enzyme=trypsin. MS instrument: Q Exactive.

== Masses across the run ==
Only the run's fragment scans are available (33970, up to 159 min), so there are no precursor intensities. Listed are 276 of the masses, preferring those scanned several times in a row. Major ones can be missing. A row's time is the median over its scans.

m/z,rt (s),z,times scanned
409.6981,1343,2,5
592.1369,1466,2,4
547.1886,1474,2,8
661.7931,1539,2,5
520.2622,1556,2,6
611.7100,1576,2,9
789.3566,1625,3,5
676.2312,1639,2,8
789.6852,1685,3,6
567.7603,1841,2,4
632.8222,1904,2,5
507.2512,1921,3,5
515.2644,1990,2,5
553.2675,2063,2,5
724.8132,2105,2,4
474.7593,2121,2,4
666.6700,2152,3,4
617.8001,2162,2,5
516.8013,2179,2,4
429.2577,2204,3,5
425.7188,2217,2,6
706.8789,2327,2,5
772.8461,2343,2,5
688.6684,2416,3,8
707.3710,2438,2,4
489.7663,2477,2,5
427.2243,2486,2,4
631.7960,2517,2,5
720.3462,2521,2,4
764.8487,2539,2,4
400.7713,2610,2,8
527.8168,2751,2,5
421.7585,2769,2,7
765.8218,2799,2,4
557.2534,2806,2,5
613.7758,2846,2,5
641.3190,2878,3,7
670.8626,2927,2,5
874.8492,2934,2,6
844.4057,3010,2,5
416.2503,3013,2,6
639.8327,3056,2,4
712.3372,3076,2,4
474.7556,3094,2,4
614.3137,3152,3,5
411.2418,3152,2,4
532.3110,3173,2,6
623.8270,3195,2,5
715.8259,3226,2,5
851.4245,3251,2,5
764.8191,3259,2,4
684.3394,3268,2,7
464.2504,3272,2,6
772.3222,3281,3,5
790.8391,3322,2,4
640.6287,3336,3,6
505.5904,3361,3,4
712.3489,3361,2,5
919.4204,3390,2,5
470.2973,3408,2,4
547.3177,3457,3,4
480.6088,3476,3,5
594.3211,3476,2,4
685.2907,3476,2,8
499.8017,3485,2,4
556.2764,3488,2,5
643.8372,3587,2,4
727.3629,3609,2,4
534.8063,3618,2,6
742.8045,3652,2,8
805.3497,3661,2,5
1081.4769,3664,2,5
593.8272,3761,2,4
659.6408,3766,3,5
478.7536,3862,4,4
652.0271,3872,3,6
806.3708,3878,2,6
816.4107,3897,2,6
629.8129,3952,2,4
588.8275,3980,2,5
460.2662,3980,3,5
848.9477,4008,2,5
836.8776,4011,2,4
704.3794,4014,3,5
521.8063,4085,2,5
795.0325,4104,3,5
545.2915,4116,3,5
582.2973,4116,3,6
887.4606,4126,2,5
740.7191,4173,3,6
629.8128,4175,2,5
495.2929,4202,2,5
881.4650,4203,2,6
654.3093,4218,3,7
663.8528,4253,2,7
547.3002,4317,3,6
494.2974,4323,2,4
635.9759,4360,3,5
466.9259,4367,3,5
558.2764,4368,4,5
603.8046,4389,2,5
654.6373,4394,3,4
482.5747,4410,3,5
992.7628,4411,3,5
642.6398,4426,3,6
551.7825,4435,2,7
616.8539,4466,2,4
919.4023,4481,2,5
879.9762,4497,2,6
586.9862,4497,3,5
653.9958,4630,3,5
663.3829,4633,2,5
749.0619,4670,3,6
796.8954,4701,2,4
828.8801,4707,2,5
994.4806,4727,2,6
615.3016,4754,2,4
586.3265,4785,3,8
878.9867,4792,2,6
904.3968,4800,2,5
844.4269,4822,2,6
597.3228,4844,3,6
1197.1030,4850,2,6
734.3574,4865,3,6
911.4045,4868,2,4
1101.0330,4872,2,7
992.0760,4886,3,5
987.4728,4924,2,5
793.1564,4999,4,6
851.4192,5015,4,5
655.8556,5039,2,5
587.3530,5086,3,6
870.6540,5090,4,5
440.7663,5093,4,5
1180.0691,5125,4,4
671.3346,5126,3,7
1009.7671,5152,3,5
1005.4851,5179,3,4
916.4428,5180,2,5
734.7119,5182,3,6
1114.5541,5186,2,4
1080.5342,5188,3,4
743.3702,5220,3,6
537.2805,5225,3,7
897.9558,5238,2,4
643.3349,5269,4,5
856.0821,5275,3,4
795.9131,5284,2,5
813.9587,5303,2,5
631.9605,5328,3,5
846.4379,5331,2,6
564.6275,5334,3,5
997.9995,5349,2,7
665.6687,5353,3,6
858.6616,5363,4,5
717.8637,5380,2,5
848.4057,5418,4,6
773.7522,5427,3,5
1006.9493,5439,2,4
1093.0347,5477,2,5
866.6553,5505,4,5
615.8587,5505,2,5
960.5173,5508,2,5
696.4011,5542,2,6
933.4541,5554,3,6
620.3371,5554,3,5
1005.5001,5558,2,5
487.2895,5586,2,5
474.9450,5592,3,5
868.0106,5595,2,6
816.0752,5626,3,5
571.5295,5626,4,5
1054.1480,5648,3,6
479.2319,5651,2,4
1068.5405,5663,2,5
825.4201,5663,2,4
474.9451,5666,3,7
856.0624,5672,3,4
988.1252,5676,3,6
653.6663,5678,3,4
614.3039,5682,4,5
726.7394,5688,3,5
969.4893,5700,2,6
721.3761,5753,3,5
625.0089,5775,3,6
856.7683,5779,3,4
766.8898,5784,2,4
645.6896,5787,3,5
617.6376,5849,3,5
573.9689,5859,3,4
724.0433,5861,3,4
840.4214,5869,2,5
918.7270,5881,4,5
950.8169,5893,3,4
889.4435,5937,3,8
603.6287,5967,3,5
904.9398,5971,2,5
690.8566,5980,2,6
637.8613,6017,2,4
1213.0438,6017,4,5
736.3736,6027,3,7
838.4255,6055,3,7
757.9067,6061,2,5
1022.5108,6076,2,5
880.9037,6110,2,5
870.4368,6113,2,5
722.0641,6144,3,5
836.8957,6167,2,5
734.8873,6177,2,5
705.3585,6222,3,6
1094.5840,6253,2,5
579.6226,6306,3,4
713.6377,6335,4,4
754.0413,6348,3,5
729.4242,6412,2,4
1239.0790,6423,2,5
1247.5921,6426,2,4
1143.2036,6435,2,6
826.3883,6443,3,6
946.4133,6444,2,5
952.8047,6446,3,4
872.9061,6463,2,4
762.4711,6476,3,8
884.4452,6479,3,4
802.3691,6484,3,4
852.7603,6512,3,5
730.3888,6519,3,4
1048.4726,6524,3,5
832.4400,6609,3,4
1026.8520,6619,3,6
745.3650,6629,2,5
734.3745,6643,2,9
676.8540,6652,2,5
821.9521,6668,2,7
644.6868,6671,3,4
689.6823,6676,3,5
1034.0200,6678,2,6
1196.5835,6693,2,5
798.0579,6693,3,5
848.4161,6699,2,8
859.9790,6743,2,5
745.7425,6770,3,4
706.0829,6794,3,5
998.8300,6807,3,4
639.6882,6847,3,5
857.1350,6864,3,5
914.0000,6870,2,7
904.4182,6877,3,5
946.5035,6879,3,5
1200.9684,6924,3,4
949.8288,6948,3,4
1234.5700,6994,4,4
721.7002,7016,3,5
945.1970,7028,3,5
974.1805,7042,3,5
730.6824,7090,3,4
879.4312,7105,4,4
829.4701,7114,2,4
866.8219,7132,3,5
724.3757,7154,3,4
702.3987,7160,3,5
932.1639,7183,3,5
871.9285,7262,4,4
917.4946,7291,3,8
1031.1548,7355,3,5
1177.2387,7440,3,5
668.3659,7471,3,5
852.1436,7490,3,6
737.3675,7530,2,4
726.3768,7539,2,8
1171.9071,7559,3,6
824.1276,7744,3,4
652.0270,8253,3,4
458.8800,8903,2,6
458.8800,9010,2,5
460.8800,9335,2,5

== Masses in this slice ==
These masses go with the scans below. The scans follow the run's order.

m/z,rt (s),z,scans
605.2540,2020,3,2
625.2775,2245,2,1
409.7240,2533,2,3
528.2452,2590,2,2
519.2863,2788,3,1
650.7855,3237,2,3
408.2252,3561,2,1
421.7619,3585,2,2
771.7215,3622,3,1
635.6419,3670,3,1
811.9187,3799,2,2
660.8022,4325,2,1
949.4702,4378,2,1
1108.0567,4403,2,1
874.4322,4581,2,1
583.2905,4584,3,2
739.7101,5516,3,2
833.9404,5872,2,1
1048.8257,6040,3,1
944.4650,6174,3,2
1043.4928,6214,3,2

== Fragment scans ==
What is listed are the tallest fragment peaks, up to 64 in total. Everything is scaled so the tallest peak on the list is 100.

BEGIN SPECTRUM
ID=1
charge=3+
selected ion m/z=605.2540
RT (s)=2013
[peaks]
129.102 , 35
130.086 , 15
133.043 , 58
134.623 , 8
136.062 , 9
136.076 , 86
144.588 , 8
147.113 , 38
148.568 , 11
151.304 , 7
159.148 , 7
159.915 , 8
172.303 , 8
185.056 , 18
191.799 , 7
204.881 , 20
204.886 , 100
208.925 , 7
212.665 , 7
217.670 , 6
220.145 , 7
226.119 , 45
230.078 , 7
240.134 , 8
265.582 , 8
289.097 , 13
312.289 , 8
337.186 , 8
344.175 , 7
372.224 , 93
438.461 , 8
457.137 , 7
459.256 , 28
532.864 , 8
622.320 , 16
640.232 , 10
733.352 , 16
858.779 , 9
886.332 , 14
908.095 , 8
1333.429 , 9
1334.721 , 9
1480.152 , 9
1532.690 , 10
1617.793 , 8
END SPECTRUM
Identified fragments: 372.224 y_3, 136.076 imm Y, 133.043 imm C(cam), 147.113 y_1, 129.102 y_1-H2O, 459.256 y_4, 622.320 y_5, 733.352 y_6-NH3, 130.086 y_1-NH3, 886.332 b_8-H2O, 640.232 b_6, 230.078 b_2
ID: DNGDHTYTC[Carbamidomethyl]QYSPQK
Probability correct: 0.90

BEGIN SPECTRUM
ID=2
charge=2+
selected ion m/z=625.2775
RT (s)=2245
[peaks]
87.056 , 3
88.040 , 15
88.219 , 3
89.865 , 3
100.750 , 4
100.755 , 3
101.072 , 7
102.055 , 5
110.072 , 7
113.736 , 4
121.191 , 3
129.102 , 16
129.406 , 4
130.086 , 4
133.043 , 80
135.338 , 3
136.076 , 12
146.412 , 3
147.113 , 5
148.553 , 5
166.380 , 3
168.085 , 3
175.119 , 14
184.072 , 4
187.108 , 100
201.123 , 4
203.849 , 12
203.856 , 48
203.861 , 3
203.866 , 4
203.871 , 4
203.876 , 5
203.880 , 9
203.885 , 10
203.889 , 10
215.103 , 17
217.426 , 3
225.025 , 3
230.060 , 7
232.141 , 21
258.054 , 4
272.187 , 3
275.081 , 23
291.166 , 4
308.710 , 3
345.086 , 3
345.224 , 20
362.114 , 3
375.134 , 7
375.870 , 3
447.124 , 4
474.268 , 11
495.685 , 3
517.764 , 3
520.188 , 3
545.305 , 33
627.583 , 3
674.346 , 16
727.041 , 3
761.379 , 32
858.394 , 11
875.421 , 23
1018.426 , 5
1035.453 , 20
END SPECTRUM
Identified fragments: 187.108 a_2, 133.043 imm C(cam), 545.305 y_5, 761.379 y_7, 875.421 y_8, 275.081 C[Carbamidomethyl]N internal, 232.141 y_2, 345.224 y_3, 1035.453 y_9, 215.103 b_2, 674.346 y_6, 88.040 a_1, 175.119 y_1, 474.268 y_4, 858.394 y_8-NH3, 375.134 b_3, 102.055 imm E, 87.056 imm N, 362.114 C[Carbamidomethyl]NS internal
ID: DVC[Carbamidomethyl]NSEAELGR
Probability correct: 0.99

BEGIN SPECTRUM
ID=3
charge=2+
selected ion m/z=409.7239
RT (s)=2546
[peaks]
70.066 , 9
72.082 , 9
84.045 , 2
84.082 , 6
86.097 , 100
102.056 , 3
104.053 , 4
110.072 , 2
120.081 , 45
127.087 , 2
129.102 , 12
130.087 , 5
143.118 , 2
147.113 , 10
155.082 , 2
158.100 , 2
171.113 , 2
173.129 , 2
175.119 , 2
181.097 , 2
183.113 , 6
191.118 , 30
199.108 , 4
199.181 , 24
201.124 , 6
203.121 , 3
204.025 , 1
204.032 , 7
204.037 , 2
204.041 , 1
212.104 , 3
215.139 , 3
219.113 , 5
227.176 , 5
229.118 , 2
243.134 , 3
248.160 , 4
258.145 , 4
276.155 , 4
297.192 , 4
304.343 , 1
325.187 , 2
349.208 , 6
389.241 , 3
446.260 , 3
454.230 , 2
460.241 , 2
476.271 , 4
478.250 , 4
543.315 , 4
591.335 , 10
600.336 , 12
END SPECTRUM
Identified fragments: 86.097 imm L/I, 120.081 imm F, 191.118 a_2, 600.336 y_6, 129.102 y_1-H2O, 147.113 y_1, 70.066 imm P, 84.082 imm K-NH3, 219.113 b_2, 130.087 y_1-NH3, 258.145 y_2-H2O, 276.155 y_2, 543.315 y_5, 243.134 LE internal, 102.056 imm E, 446.260 y_4, 212.104 GPG internal, 389.241 y_3, 215.139 LE-CO internal, 155.082 GP internal, 84.045 imm E-H2O, 143.118 GL-CO internal, 127.087 GP-CO internal, 325.187 GPGL internal, 171.113 GL internal
ID: AFGPGLEK
Probability correct: 0.99

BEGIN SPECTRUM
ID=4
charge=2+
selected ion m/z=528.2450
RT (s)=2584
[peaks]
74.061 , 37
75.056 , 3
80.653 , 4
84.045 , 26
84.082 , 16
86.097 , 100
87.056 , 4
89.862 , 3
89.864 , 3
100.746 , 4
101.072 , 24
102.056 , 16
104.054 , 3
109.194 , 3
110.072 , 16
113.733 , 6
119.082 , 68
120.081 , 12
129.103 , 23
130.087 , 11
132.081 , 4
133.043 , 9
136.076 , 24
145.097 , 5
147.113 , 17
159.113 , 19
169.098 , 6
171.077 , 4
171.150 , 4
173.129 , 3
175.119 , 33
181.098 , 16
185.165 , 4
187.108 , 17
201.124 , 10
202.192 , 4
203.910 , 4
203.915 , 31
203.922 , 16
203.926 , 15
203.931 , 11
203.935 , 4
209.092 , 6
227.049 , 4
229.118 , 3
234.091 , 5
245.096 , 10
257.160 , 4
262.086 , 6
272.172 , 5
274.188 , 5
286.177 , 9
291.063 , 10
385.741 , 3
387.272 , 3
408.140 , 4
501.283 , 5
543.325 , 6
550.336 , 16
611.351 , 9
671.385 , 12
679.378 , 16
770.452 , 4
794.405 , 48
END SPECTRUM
Identified fragments: 86.097 imm L/I, 794.405 y_6, 74.061 a_1, 175.119 y_1, 84.045 imm E-H2O, 136.076 imm Y, 102.056 imm E, 550.336 y_4, 679.378 y_5, 133.043 imm C(cam), 262.086 b_2, 234.091 a_2, 274.188 y_2, 257.160 y_2-NH3, 408.140 DEY internal, 387.272 y_3
ID: TC[Carbamidomethyl]DEYLVR
Probability correct: 0.99

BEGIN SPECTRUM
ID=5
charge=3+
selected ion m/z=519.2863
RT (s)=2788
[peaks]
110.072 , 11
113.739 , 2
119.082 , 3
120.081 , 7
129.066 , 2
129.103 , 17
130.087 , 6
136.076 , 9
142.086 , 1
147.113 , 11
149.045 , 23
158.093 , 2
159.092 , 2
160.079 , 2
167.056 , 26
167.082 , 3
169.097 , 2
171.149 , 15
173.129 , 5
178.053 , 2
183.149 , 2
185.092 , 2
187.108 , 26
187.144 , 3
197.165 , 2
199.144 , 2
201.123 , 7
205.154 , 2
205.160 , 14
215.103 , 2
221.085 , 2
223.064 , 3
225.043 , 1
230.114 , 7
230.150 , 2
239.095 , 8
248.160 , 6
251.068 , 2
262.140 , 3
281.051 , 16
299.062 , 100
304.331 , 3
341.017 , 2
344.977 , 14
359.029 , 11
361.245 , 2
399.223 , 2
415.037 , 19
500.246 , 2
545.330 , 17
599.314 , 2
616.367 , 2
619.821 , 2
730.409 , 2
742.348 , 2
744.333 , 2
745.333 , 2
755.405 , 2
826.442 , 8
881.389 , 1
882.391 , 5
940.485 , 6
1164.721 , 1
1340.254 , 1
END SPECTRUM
Identified fragments: 129.103 y_1-H2O, 545.330 y_5, 171.149 a_2, 147.113 y_1, 826.442 b_8, 940.485 b_9, 248.160 y_2, 130.087 y_1-NH3, 730.409 y_7, 230.150 y_2-H2O, 199.144 b_2, 755.405 b_7, 361.245 y_3, 616.367 y_6
ID: VVDRLDGANAPSLTK
Probability correct: 0.99

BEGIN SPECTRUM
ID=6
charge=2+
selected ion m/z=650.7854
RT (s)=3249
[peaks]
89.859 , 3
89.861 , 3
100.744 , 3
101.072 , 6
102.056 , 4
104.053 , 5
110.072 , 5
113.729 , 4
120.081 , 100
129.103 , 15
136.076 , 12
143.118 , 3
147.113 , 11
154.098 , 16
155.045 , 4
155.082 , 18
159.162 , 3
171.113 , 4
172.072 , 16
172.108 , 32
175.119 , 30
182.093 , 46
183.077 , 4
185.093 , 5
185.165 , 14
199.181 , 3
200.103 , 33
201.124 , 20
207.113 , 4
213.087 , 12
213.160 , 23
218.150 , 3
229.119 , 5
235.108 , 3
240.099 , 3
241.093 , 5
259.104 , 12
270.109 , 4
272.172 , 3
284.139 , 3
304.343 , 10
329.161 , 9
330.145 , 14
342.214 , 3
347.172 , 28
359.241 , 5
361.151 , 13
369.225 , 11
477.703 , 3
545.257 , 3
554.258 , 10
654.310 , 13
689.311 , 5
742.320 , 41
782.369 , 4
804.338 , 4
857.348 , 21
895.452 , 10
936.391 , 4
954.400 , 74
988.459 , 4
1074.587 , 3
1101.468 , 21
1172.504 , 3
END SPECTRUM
Identified fragments: 120.081 imm F, 954.400 y_8, 182.093 b_2-H2O, 742.320 y_6, 200.103 b_2, 172.108 a_2, 175.119 y_1, 347.172 b_3, 1101.468 y_9, 857.348 y_7, 330.145 b_3-NH3, 213.087 PD internal, 136.076 imm Y, 554.258 y_4, 329.161 b_3-H2O, 101.072 a_1, 185.093 PD-CO internal, 104.053 imm M, 270.109 PDG internal, 183.077 b_2-NH3, 102.056 imm E, 936.391 y_8-H2O, 477.703 y_8++, 1172.504 y_10
ID: QAFPDGMSYER
Probability correct: 0.65
Other candidates: QAFPDGM[Oxidation]SFER (0.35)

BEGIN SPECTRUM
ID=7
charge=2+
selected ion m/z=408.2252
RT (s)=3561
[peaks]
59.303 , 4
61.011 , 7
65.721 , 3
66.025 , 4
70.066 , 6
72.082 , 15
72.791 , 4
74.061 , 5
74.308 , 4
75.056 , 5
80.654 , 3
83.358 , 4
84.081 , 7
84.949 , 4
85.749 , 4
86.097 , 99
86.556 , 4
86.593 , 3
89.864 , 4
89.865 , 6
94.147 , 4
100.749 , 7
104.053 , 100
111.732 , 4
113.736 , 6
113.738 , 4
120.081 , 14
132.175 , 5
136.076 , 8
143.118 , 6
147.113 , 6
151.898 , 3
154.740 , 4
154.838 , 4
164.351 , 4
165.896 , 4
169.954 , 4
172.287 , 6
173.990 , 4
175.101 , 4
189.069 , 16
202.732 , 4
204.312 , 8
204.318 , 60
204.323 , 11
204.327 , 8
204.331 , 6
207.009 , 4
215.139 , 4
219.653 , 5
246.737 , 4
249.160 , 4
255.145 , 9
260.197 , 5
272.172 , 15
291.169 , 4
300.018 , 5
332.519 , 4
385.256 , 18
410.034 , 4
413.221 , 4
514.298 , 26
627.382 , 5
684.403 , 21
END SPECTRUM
Identified fragments: 104.053 imm M, 86.097 imm L/I, 514.298 y_4, 684.403 y_6, 385.256 y_3, 189.069 b_2, 272.172 y_2, 255.145 y_2-NH3, 70.066 imm P, 627.382 y_5
ID: MGIELPR
Probability correct: 0.99

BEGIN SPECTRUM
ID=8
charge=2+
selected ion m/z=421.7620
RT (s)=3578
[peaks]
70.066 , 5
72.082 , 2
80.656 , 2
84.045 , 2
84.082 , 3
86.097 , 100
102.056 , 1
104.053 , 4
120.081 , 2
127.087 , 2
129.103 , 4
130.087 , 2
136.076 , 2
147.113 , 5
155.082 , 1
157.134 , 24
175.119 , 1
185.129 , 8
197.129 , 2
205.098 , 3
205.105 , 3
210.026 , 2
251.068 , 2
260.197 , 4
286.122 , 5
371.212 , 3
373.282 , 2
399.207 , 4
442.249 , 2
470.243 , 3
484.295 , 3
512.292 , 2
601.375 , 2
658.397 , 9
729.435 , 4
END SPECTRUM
Identified fragments: none
ID: no confident match

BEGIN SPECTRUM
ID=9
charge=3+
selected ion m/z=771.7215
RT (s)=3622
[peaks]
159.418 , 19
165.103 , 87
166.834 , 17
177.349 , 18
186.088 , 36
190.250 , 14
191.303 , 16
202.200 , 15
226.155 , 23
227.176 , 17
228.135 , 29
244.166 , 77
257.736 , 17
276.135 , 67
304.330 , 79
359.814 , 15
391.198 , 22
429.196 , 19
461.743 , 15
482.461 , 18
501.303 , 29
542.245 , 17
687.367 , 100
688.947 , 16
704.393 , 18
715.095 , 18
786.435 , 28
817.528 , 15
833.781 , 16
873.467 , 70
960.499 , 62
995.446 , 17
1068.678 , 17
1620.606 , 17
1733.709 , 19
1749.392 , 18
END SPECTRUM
Identified fragments: 687.367 y_7, 244.166 y_2, 873.467 y_9, 276.135 b_2, 960.499 y_10, 501.303 y_5, 786.435 y_8, 226.155 y_2-H2O
ID: FQNTVHEIQANASSVGEIGSPK
Probability correct: 0.90

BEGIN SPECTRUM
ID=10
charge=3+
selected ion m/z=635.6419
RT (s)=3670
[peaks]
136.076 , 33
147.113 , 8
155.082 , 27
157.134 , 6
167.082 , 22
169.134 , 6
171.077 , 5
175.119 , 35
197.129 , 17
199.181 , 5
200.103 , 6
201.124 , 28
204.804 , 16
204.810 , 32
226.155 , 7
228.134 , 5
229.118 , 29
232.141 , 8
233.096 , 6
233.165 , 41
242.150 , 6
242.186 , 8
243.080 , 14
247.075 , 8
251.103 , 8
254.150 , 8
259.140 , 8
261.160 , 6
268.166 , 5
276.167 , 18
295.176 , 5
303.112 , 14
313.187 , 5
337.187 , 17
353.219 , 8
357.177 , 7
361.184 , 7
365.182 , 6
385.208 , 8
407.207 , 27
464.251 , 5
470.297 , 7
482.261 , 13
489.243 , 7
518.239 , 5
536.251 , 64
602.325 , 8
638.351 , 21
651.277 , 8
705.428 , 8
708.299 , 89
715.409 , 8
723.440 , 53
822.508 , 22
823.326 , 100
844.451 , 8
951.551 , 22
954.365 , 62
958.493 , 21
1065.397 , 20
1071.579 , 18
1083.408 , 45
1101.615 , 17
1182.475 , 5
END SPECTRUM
Identified fragments: 823.326 y_7, 708.299 y_6, 536.251 y_4, 954.365 y_8, 723.440 b_7, 1083.408 y_9, 175.119 y_1, 229.118 VE internal, 201.124 VE-CO internal, 155.082 GP internal, 407.207 y_3, 822.508 b_8, 951.551 b_9, 1065.397 y_9-H2O, 276.167 y_2, 197.129 PV internal, 254.150 GPV internal, 242.186 b_2, 259.140 y_2-NH3, 353.219 b_7-H2O++, 247.075 MD internal, 705.428 b_7-H2O, 651.277 y_5, 470.297 b_4, 169.134 PV-CO internal, 233.096 MT internal, 1182.475 y_10, 518.239 y_4-H2O
ID: IKVEGPVVEMDGDEMTR
Probability correct: 0.99

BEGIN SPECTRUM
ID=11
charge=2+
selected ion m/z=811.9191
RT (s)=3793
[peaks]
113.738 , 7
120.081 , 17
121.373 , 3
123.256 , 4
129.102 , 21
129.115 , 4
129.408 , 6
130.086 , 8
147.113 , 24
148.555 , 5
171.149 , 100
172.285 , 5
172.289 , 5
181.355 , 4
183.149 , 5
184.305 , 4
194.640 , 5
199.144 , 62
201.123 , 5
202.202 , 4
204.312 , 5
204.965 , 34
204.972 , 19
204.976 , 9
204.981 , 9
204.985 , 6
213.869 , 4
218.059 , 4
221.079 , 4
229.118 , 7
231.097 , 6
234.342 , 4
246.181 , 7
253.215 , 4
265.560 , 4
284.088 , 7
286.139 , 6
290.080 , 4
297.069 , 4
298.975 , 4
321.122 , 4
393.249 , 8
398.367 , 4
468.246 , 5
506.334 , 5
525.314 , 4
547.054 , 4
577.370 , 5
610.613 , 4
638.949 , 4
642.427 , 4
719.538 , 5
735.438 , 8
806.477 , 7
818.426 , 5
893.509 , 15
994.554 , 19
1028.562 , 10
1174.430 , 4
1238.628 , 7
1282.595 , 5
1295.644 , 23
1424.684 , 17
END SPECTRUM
Identified fragments: 171.149 a_2, 199.144 b_2, 147.113 y_1, 1295.644 y_13, 129.102 y_1-H2O, 994.554 y_10, 1424.684 y_14, 120.081 imm F, 893.509 y_9, 735.438 y_7, 393.249 y_3, 130.086 y_1-NH3, 246.181 y_2, 1238.628 y_12, 229.118 VE internal, 806.477 y_8, 231.097 ET internal, 286.139 VEG internal, 201.123 VE-CO internal, 506.334 y_4, 577.370 y_5
ID: VVEGDETSASAALFVK
Probability correct: 0.99

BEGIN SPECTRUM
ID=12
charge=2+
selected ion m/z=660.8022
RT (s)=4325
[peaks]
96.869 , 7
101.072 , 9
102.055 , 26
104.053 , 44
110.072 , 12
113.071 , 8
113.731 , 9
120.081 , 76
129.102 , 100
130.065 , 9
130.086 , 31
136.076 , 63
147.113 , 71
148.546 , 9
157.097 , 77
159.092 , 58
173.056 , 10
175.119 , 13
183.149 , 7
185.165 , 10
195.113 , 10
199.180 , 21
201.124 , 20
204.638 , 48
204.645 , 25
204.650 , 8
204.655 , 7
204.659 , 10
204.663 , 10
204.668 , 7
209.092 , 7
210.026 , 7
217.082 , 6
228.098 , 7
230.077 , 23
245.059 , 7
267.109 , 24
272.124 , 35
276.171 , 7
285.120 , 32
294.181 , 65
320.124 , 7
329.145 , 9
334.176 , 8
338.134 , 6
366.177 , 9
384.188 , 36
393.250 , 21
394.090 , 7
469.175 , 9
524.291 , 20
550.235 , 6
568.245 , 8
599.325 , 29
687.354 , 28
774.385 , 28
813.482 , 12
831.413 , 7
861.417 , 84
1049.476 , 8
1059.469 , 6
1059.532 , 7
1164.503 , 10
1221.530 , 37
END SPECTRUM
Identified fragments: 129.102 a_2, 861.417 y_7, 157.097 b_2, 120.081 imm F, 147.113 y_1, 294.181 y_2, 136.076 imm Y, 104.053 imm M, 1221.530 y_11, 272.124 b_3, 130.086 y_1-NH3, 687.354 y_5, 774.385 y_6, 230.077 GDG internal, 393.250 y_3, 524.291 y_4, 173.056 GD internal, 1164.503 y_10, 469.175 MSSY internal, 329.145 b_4, 1049.476 y_9, 276.171 y_2-H2O, 320.124 SSY-H2O internal, 338.134 SSY internal
ID: VGDGMSSYMVFK
Probability correct: 0.99

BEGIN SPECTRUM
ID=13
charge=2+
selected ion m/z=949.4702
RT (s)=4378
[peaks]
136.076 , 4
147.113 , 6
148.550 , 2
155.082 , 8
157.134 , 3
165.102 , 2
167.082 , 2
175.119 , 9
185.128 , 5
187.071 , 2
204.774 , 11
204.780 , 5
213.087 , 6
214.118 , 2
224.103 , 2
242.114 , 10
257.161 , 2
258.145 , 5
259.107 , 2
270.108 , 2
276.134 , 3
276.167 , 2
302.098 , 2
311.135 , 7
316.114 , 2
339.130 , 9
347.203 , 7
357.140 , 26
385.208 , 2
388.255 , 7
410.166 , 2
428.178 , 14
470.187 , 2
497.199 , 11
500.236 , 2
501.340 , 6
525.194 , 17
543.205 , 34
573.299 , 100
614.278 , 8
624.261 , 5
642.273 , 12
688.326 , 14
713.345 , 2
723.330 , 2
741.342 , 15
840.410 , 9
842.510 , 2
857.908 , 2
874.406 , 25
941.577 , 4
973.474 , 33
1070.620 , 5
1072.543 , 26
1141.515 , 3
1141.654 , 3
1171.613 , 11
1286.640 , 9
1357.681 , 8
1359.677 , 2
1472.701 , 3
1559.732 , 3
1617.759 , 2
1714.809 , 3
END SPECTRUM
Identified fragments: 573.299 y_5, 543.205 PGSDAD internal, 973.474 y_8, 1072.543 y_9, 357.140 PGSD internal, 874.406 y_7, 428.178 PGSDA internal, 688.326 y_6, 1171.613 y_10, 242.114 PGS internal, 175.119 y_1, 1286.640 y_11, 1357.681 y_12, 155.082 PG internal, 347.203 y_3, 213.087 DP internal, 185.128 b_2, 1472.701 y_13, 1559.732 y_14, 157.134 a_2, 385.208 ADVV internal, 276.167 y_2, 224.103 PGS-H2O internal, 302.098 DAD internal, 187.071 DA internal
ID: IAPGSDADVVVWDPEATR
Probability correct: 0.99

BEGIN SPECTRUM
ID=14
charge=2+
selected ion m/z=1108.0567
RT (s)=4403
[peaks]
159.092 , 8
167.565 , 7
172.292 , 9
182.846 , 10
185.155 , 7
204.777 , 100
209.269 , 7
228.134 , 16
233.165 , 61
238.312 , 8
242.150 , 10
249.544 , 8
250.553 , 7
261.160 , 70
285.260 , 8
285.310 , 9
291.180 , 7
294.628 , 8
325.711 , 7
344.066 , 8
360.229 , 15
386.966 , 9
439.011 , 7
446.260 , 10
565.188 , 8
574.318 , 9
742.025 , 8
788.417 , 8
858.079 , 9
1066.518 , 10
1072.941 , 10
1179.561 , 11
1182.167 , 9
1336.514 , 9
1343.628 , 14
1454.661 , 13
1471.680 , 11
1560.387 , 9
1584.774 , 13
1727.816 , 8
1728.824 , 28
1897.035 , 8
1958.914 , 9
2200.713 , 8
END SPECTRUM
Identified fragments: 261.160 b_2, 233.165 a_2, 360.229 b_3, 1179.561 y_10, 446.260 y_4, 574.318 y_5, 1727.816 y_15, 788.417 y_7
ID: LFVQGSIQYNNYVDQEGIK
Probability correct: 0.90

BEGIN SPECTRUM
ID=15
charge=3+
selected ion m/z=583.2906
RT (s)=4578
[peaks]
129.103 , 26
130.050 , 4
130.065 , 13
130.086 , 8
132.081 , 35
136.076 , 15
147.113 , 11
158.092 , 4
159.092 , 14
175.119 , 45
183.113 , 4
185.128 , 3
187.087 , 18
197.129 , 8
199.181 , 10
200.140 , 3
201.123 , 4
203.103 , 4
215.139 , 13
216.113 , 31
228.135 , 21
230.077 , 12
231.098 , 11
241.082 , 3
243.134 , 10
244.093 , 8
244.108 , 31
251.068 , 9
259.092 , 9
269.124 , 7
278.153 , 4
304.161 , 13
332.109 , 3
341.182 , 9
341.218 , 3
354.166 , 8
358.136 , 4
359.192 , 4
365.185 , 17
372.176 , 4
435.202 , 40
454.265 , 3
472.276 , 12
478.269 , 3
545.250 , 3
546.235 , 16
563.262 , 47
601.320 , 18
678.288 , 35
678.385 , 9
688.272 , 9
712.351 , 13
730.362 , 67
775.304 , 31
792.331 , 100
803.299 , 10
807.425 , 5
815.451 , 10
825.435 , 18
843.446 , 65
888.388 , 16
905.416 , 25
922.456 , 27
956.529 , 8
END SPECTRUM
Identified fragments: 792.331 y_6, 730.362 b_6, 843.446 b_7, 563.262 y_4, 175.119 y_1, 435.202 y_3, 678.288 y_5, 775.304 y_6-NH3, 905.416 y_7, 228.135 LN internal, 825.435 b_7-H2O, 601.320 b_5, 888.388 y_7-NH3, 546.235 y_4-NH3, 712.351 b_6-H2O, 215.139 EL-CO internal, 304.161 y_2, 472.276 b_4, 230.077 ND internal, 231.098 TE internal, 815.451 a_7, 243.134 EL internal, 259.092 EE internal, 341.182 b_3-H2O, 956.529 b_8, 244.093 DQ internal, 354.166 ELE-H2O internal, 372.176 ELE internal, 358.136 NDQ internal, 203.103 TE-CO internal, 158.092 y_1-NH3, 359.192 b_3, 454.265 b_4-H2O, 545.250 y_4-H2O, 241.082 EE-H2O internal, 341.218 LLN internal, 200.140 LN-CO internal
ID: KTELEELLNDQMER
Probability correct: 0.99

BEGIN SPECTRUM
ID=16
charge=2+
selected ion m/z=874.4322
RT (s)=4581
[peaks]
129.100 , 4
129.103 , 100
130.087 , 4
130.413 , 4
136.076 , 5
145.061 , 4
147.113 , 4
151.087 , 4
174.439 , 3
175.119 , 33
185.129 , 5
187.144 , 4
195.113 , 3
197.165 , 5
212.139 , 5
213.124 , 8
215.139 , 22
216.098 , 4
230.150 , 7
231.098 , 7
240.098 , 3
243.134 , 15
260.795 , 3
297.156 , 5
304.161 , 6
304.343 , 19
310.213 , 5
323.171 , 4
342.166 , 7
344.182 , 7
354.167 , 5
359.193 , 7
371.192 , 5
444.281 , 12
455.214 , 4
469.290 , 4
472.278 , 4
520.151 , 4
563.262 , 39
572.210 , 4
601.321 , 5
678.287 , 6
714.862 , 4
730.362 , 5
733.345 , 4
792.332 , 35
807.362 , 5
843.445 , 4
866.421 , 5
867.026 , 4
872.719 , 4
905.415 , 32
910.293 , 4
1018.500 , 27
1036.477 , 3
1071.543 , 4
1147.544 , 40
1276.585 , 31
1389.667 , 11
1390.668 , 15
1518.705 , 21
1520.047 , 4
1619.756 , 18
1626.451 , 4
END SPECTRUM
Same neutral mass as scan 15, in a different charge state and at about the same time. Recurring here: that scan's b_6, b_7, y_1, y_2, y_4, y_5, y_6 and y_7.
Identified fragments: 1147.544 y_9, 563.262 y_4, 792.332 y_6, 175.119 y_1, 905.415 y_7, 1276.585 y_10, 1018.500 y_8, 215.139 EL-CO internal, 1518.705 y_12, 1619.756 y_13, 1390.668 y_11 M+1, 243.134 EL internal, 444.281 a_4, 1389.667 y_11, 213.124 b_2-NH3, 344.182 TEL internal, 359.193 b_3, 230.150 b_2, 342.166 b_3-NH3, 231.098 TE internal, 678.287 y_5, 304.161 y_2, 601.321 b_5, 730.362 b_6, 212.139 b_2-H2O, 843.445 b_7, 472.278 b_4
ID: KTELEELLNDQMER
Probability correct: 0.99

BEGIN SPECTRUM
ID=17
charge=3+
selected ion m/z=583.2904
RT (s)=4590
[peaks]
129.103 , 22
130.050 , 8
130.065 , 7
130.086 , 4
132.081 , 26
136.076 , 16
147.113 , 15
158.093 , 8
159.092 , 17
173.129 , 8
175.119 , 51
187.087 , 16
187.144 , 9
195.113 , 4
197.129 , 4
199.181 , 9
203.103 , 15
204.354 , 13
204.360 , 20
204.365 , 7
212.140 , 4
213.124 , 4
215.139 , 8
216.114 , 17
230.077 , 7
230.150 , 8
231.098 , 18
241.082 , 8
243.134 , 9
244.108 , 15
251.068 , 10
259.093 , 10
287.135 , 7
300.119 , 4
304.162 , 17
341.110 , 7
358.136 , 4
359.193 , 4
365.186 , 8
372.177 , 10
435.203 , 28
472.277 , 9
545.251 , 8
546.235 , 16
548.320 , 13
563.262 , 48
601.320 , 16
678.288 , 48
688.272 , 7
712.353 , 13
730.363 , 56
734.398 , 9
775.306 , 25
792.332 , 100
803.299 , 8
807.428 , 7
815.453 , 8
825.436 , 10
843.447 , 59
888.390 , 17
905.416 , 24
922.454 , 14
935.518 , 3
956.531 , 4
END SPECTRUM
Same neutral mass as scan 16, at another charge and at about the same time. The peaks in common include scan 16's b_6, b_7, y_1, y_2, y_4, y_5, y_6 and y_7.
Identified fragments: 792.332 y_6, 843.447 b_7, 730.363 b_6, 175.119 y_1, 678.288 y_5, 563.262 y_4, 435.203 y_3, 775.306 y_6-NH3, 905.416 y_7, 231.098 TE internal, 304.162 y_2, 888.390 y_7-NH3, 546.235 y_4-NH3, 601.320 b_5, 203.103 TE-CO internal, 712.353 b_6-H2O, 825.436 b_7-H2O, 372.177 ELE internal, 259.093 EE internal, 243.134 EL internal, 472.277 b_4, 545.251 y_4-H2O, 215.139 EL-CO internal, 230.150 b_2, 158.093 y_1-NH3, 241.082 EE-H2O internal, 815.453 a_7, 287.135 y_2-NH3, 230.077 ND internal, 213.124 b_2-NH3, 358.136 NDQ internal, 212.140 b_2-H2O, 956.531 b_8, 359.193 b_3
ID: KTELEELLNDQMER
Probability correct: 0.99

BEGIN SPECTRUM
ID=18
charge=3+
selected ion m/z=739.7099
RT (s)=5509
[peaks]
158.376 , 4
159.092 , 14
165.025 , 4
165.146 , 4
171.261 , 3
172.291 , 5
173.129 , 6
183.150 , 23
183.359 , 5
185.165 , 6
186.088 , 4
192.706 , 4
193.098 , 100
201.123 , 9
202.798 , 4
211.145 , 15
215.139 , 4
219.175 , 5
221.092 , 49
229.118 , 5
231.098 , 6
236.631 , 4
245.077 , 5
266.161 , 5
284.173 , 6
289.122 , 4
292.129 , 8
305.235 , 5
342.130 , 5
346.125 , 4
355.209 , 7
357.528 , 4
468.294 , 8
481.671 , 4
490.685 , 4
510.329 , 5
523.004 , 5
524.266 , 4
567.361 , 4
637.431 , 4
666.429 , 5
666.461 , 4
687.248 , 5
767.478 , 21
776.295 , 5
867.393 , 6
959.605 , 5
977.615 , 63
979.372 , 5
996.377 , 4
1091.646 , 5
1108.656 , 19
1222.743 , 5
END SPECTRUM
Identified fragments: 193.098 a_2, 977.615 y_9, 221.092 b_2, 183.150 PL-CO internal, 767.478 y_7, 1108.656 y_10, 211.145 PL internal, 201.123 TV internal, 468.294 y_4, 292.129 b_3, 355.209 y_3, 231.098 ET internal, 284.173 y_2, 173.129 TV-CO internal, 510.329 PLTVV internal, 266.161 y_2-H2O, 245.077 DE internal, 959.605 y_9-H2O, 666.429 y_6, 215.139 LT internal, 346.125 TDE internal, 996.377 b_9, 567.361 y_5
ID: GYATDETEELMPLTVVLAHK
Probability correct: 0.99

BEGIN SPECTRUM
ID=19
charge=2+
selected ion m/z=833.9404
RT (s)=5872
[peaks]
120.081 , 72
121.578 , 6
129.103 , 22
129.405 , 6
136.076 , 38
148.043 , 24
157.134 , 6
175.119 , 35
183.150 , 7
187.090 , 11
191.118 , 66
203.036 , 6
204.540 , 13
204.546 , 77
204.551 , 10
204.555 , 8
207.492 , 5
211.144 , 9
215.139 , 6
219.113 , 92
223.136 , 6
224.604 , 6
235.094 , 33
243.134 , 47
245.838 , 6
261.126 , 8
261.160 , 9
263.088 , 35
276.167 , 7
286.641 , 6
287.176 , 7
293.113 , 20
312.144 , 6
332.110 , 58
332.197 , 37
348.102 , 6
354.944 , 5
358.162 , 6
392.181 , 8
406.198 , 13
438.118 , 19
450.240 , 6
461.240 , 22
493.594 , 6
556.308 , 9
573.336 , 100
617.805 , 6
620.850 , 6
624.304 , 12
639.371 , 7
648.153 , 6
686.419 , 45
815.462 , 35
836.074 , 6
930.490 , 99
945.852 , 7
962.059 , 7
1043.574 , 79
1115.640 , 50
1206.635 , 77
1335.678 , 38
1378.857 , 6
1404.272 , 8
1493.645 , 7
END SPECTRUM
Identified fragments: 573.336 y_5, 930.490 y_8, 219.113 b_2, 1043.574 y_9, 1206.635 y_10, 120.081 imm F, 191.118 a_2, 243.134 LE internal, 686.419 y_6, 136.076 imm Y, 1335.678 y_11, 332.197 b_3, 175.119 y_1, 815.462 y_7, 461.240 b_4, 293.113 EY internal, 406.198 LEY internal, 624.304 b_5, 556.308 y_5-NH3, 211.144 LP internal, 261.160 FL internal, 392.181 YID internal, 183.150 LP-CO internal, 276.167 y_2, 358.162 IDE internal, 215.139 LT internal
ID: AFLEYIDELPSLTR
Probability correct: 0.99

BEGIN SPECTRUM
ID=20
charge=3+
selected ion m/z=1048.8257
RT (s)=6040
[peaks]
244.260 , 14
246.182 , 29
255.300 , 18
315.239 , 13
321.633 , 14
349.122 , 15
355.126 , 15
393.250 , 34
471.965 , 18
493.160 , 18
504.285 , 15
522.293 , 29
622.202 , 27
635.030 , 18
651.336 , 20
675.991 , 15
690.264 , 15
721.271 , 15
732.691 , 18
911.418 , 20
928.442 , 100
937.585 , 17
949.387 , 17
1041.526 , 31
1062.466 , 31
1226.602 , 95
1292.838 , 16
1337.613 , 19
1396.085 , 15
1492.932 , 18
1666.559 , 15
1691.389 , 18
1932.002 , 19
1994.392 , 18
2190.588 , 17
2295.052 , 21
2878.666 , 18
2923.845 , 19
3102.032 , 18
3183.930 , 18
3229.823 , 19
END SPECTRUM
Identified fragments: 928.442 y_7, 1226.602 y_10, 393.250 y_3, 1062.466 b_9, 1041.526 y_8, 246.182 y_2, 522.293 y_4, 622.202 b_5, 911.418 y_7-NH3, 651.336 y_5, 493.160 b_4, 949.387 b_8, 721.271 b_6, 504.285 y_4-H2O
ID: M[Oxidation]TDEEVDLLVSGLEDQQGQINYEEFVK
Probability correct: 0.90

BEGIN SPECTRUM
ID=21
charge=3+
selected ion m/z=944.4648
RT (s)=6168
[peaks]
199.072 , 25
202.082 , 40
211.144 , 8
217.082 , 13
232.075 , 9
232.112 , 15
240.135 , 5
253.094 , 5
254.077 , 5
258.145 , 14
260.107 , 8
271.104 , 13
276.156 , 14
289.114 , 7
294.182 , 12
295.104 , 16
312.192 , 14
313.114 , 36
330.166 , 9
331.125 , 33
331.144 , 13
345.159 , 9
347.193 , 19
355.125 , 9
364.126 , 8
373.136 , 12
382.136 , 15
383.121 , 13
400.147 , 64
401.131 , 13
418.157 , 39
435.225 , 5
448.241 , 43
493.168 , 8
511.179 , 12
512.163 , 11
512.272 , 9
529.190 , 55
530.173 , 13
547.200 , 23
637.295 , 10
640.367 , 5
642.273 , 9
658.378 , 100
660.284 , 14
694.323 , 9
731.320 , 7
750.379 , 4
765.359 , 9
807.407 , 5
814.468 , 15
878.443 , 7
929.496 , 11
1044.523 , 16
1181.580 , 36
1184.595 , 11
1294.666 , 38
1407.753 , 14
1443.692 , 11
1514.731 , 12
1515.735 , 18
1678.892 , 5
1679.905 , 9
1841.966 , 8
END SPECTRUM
Identified fragments: 658.378 y_6, 400.147 b_4-H2O, 529.190 b_5-H2O, 448.241 y_4, 202.082 SN internal, 418.157 b_4, 1294.666 y_12, 1181.580 y_11, 313.114 b_3-H2O, 331.125 b_3, 199.072 b_2-H2O, 547.200 b_5, 347.193 y_3, 1044.523 y_10, 232.112 C[Carbamidomethyl]V-CO internal, 814.468 y_8, 660.284 b_6, 258.145 y_2-H2O, 1407.753 y_13, 312.192 PIT internal, 276.156 y_2, 271.104 SNS-H2O internal, 331.144 AC[Carbamidomethyl]V internal, 530.173 b_5-NH3, 401.131 b_4-NH3, 217.082 b_2, 294.182 PIT-H2O internal, 929.496 y_9, 345.159 LAC[Carbamidomethyl] internal, 330.166 y_3-NH3, 642.273 b_6-H2O, 512.272 PITAE internal, 232.075 AC[Carbamidomethyl] internal, 1679.905 y_16 M+1, 211.144 PI internal, 260.107 C[Carbamidomethyl]V internal, 1841.966 y_17, 289.114 SNS internal, 731.320 b_7, 253.094 HD internal, 435.225 YSAL internal, 1678.892 y_16, 640.367 y_6-H2O
ID: [Acetyl]-SSNSELAC[Carbamidomethyl]VYSALILHDDGVPITAEK
Probability correct: 0.99

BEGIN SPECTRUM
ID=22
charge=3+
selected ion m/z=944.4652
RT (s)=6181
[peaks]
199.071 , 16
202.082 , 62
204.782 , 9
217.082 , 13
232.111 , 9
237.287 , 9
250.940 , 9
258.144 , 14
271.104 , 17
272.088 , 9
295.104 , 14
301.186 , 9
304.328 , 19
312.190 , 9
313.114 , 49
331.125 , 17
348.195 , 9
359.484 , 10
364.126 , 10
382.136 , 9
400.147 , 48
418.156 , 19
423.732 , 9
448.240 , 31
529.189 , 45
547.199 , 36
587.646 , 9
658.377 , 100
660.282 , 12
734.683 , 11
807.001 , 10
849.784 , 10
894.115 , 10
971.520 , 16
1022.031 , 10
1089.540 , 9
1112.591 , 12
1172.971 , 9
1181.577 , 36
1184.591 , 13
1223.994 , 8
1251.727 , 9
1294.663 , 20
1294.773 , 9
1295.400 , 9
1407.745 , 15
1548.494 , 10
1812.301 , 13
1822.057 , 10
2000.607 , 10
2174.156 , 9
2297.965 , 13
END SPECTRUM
The same precursor as scan 21 and at about the same time. The peaks in common include that scan's b_4, b_5, b_6, y_4, y_6, y_11, y_12 and y_13.
Identified fragments: 658.377 y_6, 202.082 SN internal, 313.114 b_3-H2O, 400.147 b_4-H2O, 529.189 b_5-H2O, 547.199 b_5, 1181.577 y_11, 448.240 y_4, 1294.663 y_12, 418.156 b_4, 331.125 b_3, 199.071 b_2-H2O, 1407.745 y_13, 258.144 y_2-H2O, 217.082 b_2, 660.282 b_6, 312.190 PIT internal
ID: [Acetyl]-SSNSELAC[Carbamidomethyl]VYSALILHDDGVPITAEK
Probability correct: 0.90

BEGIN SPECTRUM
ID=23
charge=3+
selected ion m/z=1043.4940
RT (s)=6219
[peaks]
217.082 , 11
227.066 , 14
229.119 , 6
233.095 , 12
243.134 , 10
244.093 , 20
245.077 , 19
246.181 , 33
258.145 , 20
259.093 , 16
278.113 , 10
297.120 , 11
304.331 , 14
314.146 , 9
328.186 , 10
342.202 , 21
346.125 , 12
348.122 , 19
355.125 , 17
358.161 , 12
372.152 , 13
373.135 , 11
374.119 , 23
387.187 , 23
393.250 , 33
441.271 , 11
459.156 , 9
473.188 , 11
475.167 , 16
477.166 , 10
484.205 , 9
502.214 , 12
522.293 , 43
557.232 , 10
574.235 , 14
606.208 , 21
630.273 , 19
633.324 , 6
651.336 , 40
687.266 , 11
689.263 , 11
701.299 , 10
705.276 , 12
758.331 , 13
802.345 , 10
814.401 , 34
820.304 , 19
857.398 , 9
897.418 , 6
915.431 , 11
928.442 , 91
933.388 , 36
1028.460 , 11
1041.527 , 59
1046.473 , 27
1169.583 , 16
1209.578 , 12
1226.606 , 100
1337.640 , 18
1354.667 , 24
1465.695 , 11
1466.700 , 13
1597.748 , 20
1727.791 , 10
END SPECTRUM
Against scan 20, this peptide measures about 16.00 Da lighter. The peaks in common include that scan's y_2, y_3, y_4, y_5, y_7, y_8 and y_10. Shifted by that mass: scan 20's b_4 to 477.166, b_5 to 606.208, b_6 to 705.276, b_8 to 933.388, b_9 to 1046.473.
Identified fragments: 1226.606 y_10, 928.442 y_7, 1041.527 y_8, 522.293 y_4, 651.336 y_5, 933.388 b_8, 814.401 y_6, 393.250 y_3, 246.181 y_2, 1046.473 b_9, 1354.667 y_11, 374.119 DEE internal, 387.187 SGLE internal, 342.202 DLL internal, 606.208 b_5, 258.145 SGL internal, 244.093 DQ internal, 1597.748 y_13, 348.122 b_3, 820.304 b_7, 245.077 DE internal, 1337.640 y_11-NH3, 355.125 EDQ-H2O internal, 475.167 TDEE internal, 259.093 EE internal, 1169.583 y_9, 227.066 DE-H2O internal, 372.152 DQQ internal, 1466.700 y_12-NH3 M+1, 233.095 b_2, 1209.578 y_10-NH3, 346.125 TDE internal, 358.161 EEV internal, 705.276 b_6, 687.266 b_6-H2O, 373.135 EDQ internal, 473.188 DEEV internal, 1028.460 b_9-H2O, 1465.695 y_12-NH3, 217.082 TD internal, 441.271 VDLL internal, 477.166 b_4, 243.134 LE internal, 278.113 NY internal, 328.186 VDL internal, 314.146 QQG internal, 459.156 b_4-H2O, 229.119 EV internal, 633.324 y_5-H2O
ID: MTDEEVDLLVSGLEDQQGQINYEEFVK
Probability correct: 0.99

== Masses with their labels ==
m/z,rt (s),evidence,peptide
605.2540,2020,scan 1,DNGDHTYTC[Carbamidomethyl]QYSPQK
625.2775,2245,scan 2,DVC[Carbamidomethyl]NSEAELGR
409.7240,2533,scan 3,AFGPGLEK
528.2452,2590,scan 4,TC[Carbamidomethyl]DEYLVR
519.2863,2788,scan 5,VVDRLDGANAPSLTK
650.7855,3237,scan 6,QAFPDGMSYER (uncertain)
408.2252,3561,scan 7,MGIELPR
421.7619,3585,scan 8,unassigned
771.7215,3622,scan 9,FQNTVHEIQANASSVGEIGSPK
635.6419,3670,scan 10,IKVEGPVVEMDGDEMTR
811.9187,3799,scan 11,VVEGDETSASAALFVK
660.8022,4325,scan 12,VGDGMSSYMVFK
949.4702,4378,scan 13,IAPGSDADVVVWDPEATR
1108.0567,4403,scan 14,LFVQGSIQYNNYVDQEGIK
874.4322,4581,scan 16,KTELEELLNDQMER
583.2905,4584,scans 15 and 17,KTELEELLNDQMER
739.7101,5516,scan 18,GYATDETEELMPLTVVLAHK
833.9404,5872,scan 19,AFLEYIDELPSLTR
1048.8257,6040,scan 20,M[Oxidation]TDEEVDLLVSGLEDQQGQINYEEFVK
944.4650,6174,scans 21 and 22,[Acetyl]-SSNSELAC[Carbamidomethyl]VYSALILHDDGVPITAEK
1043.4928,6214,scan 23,MTDEEVDLLVSGLEDQQGQINYEEFVK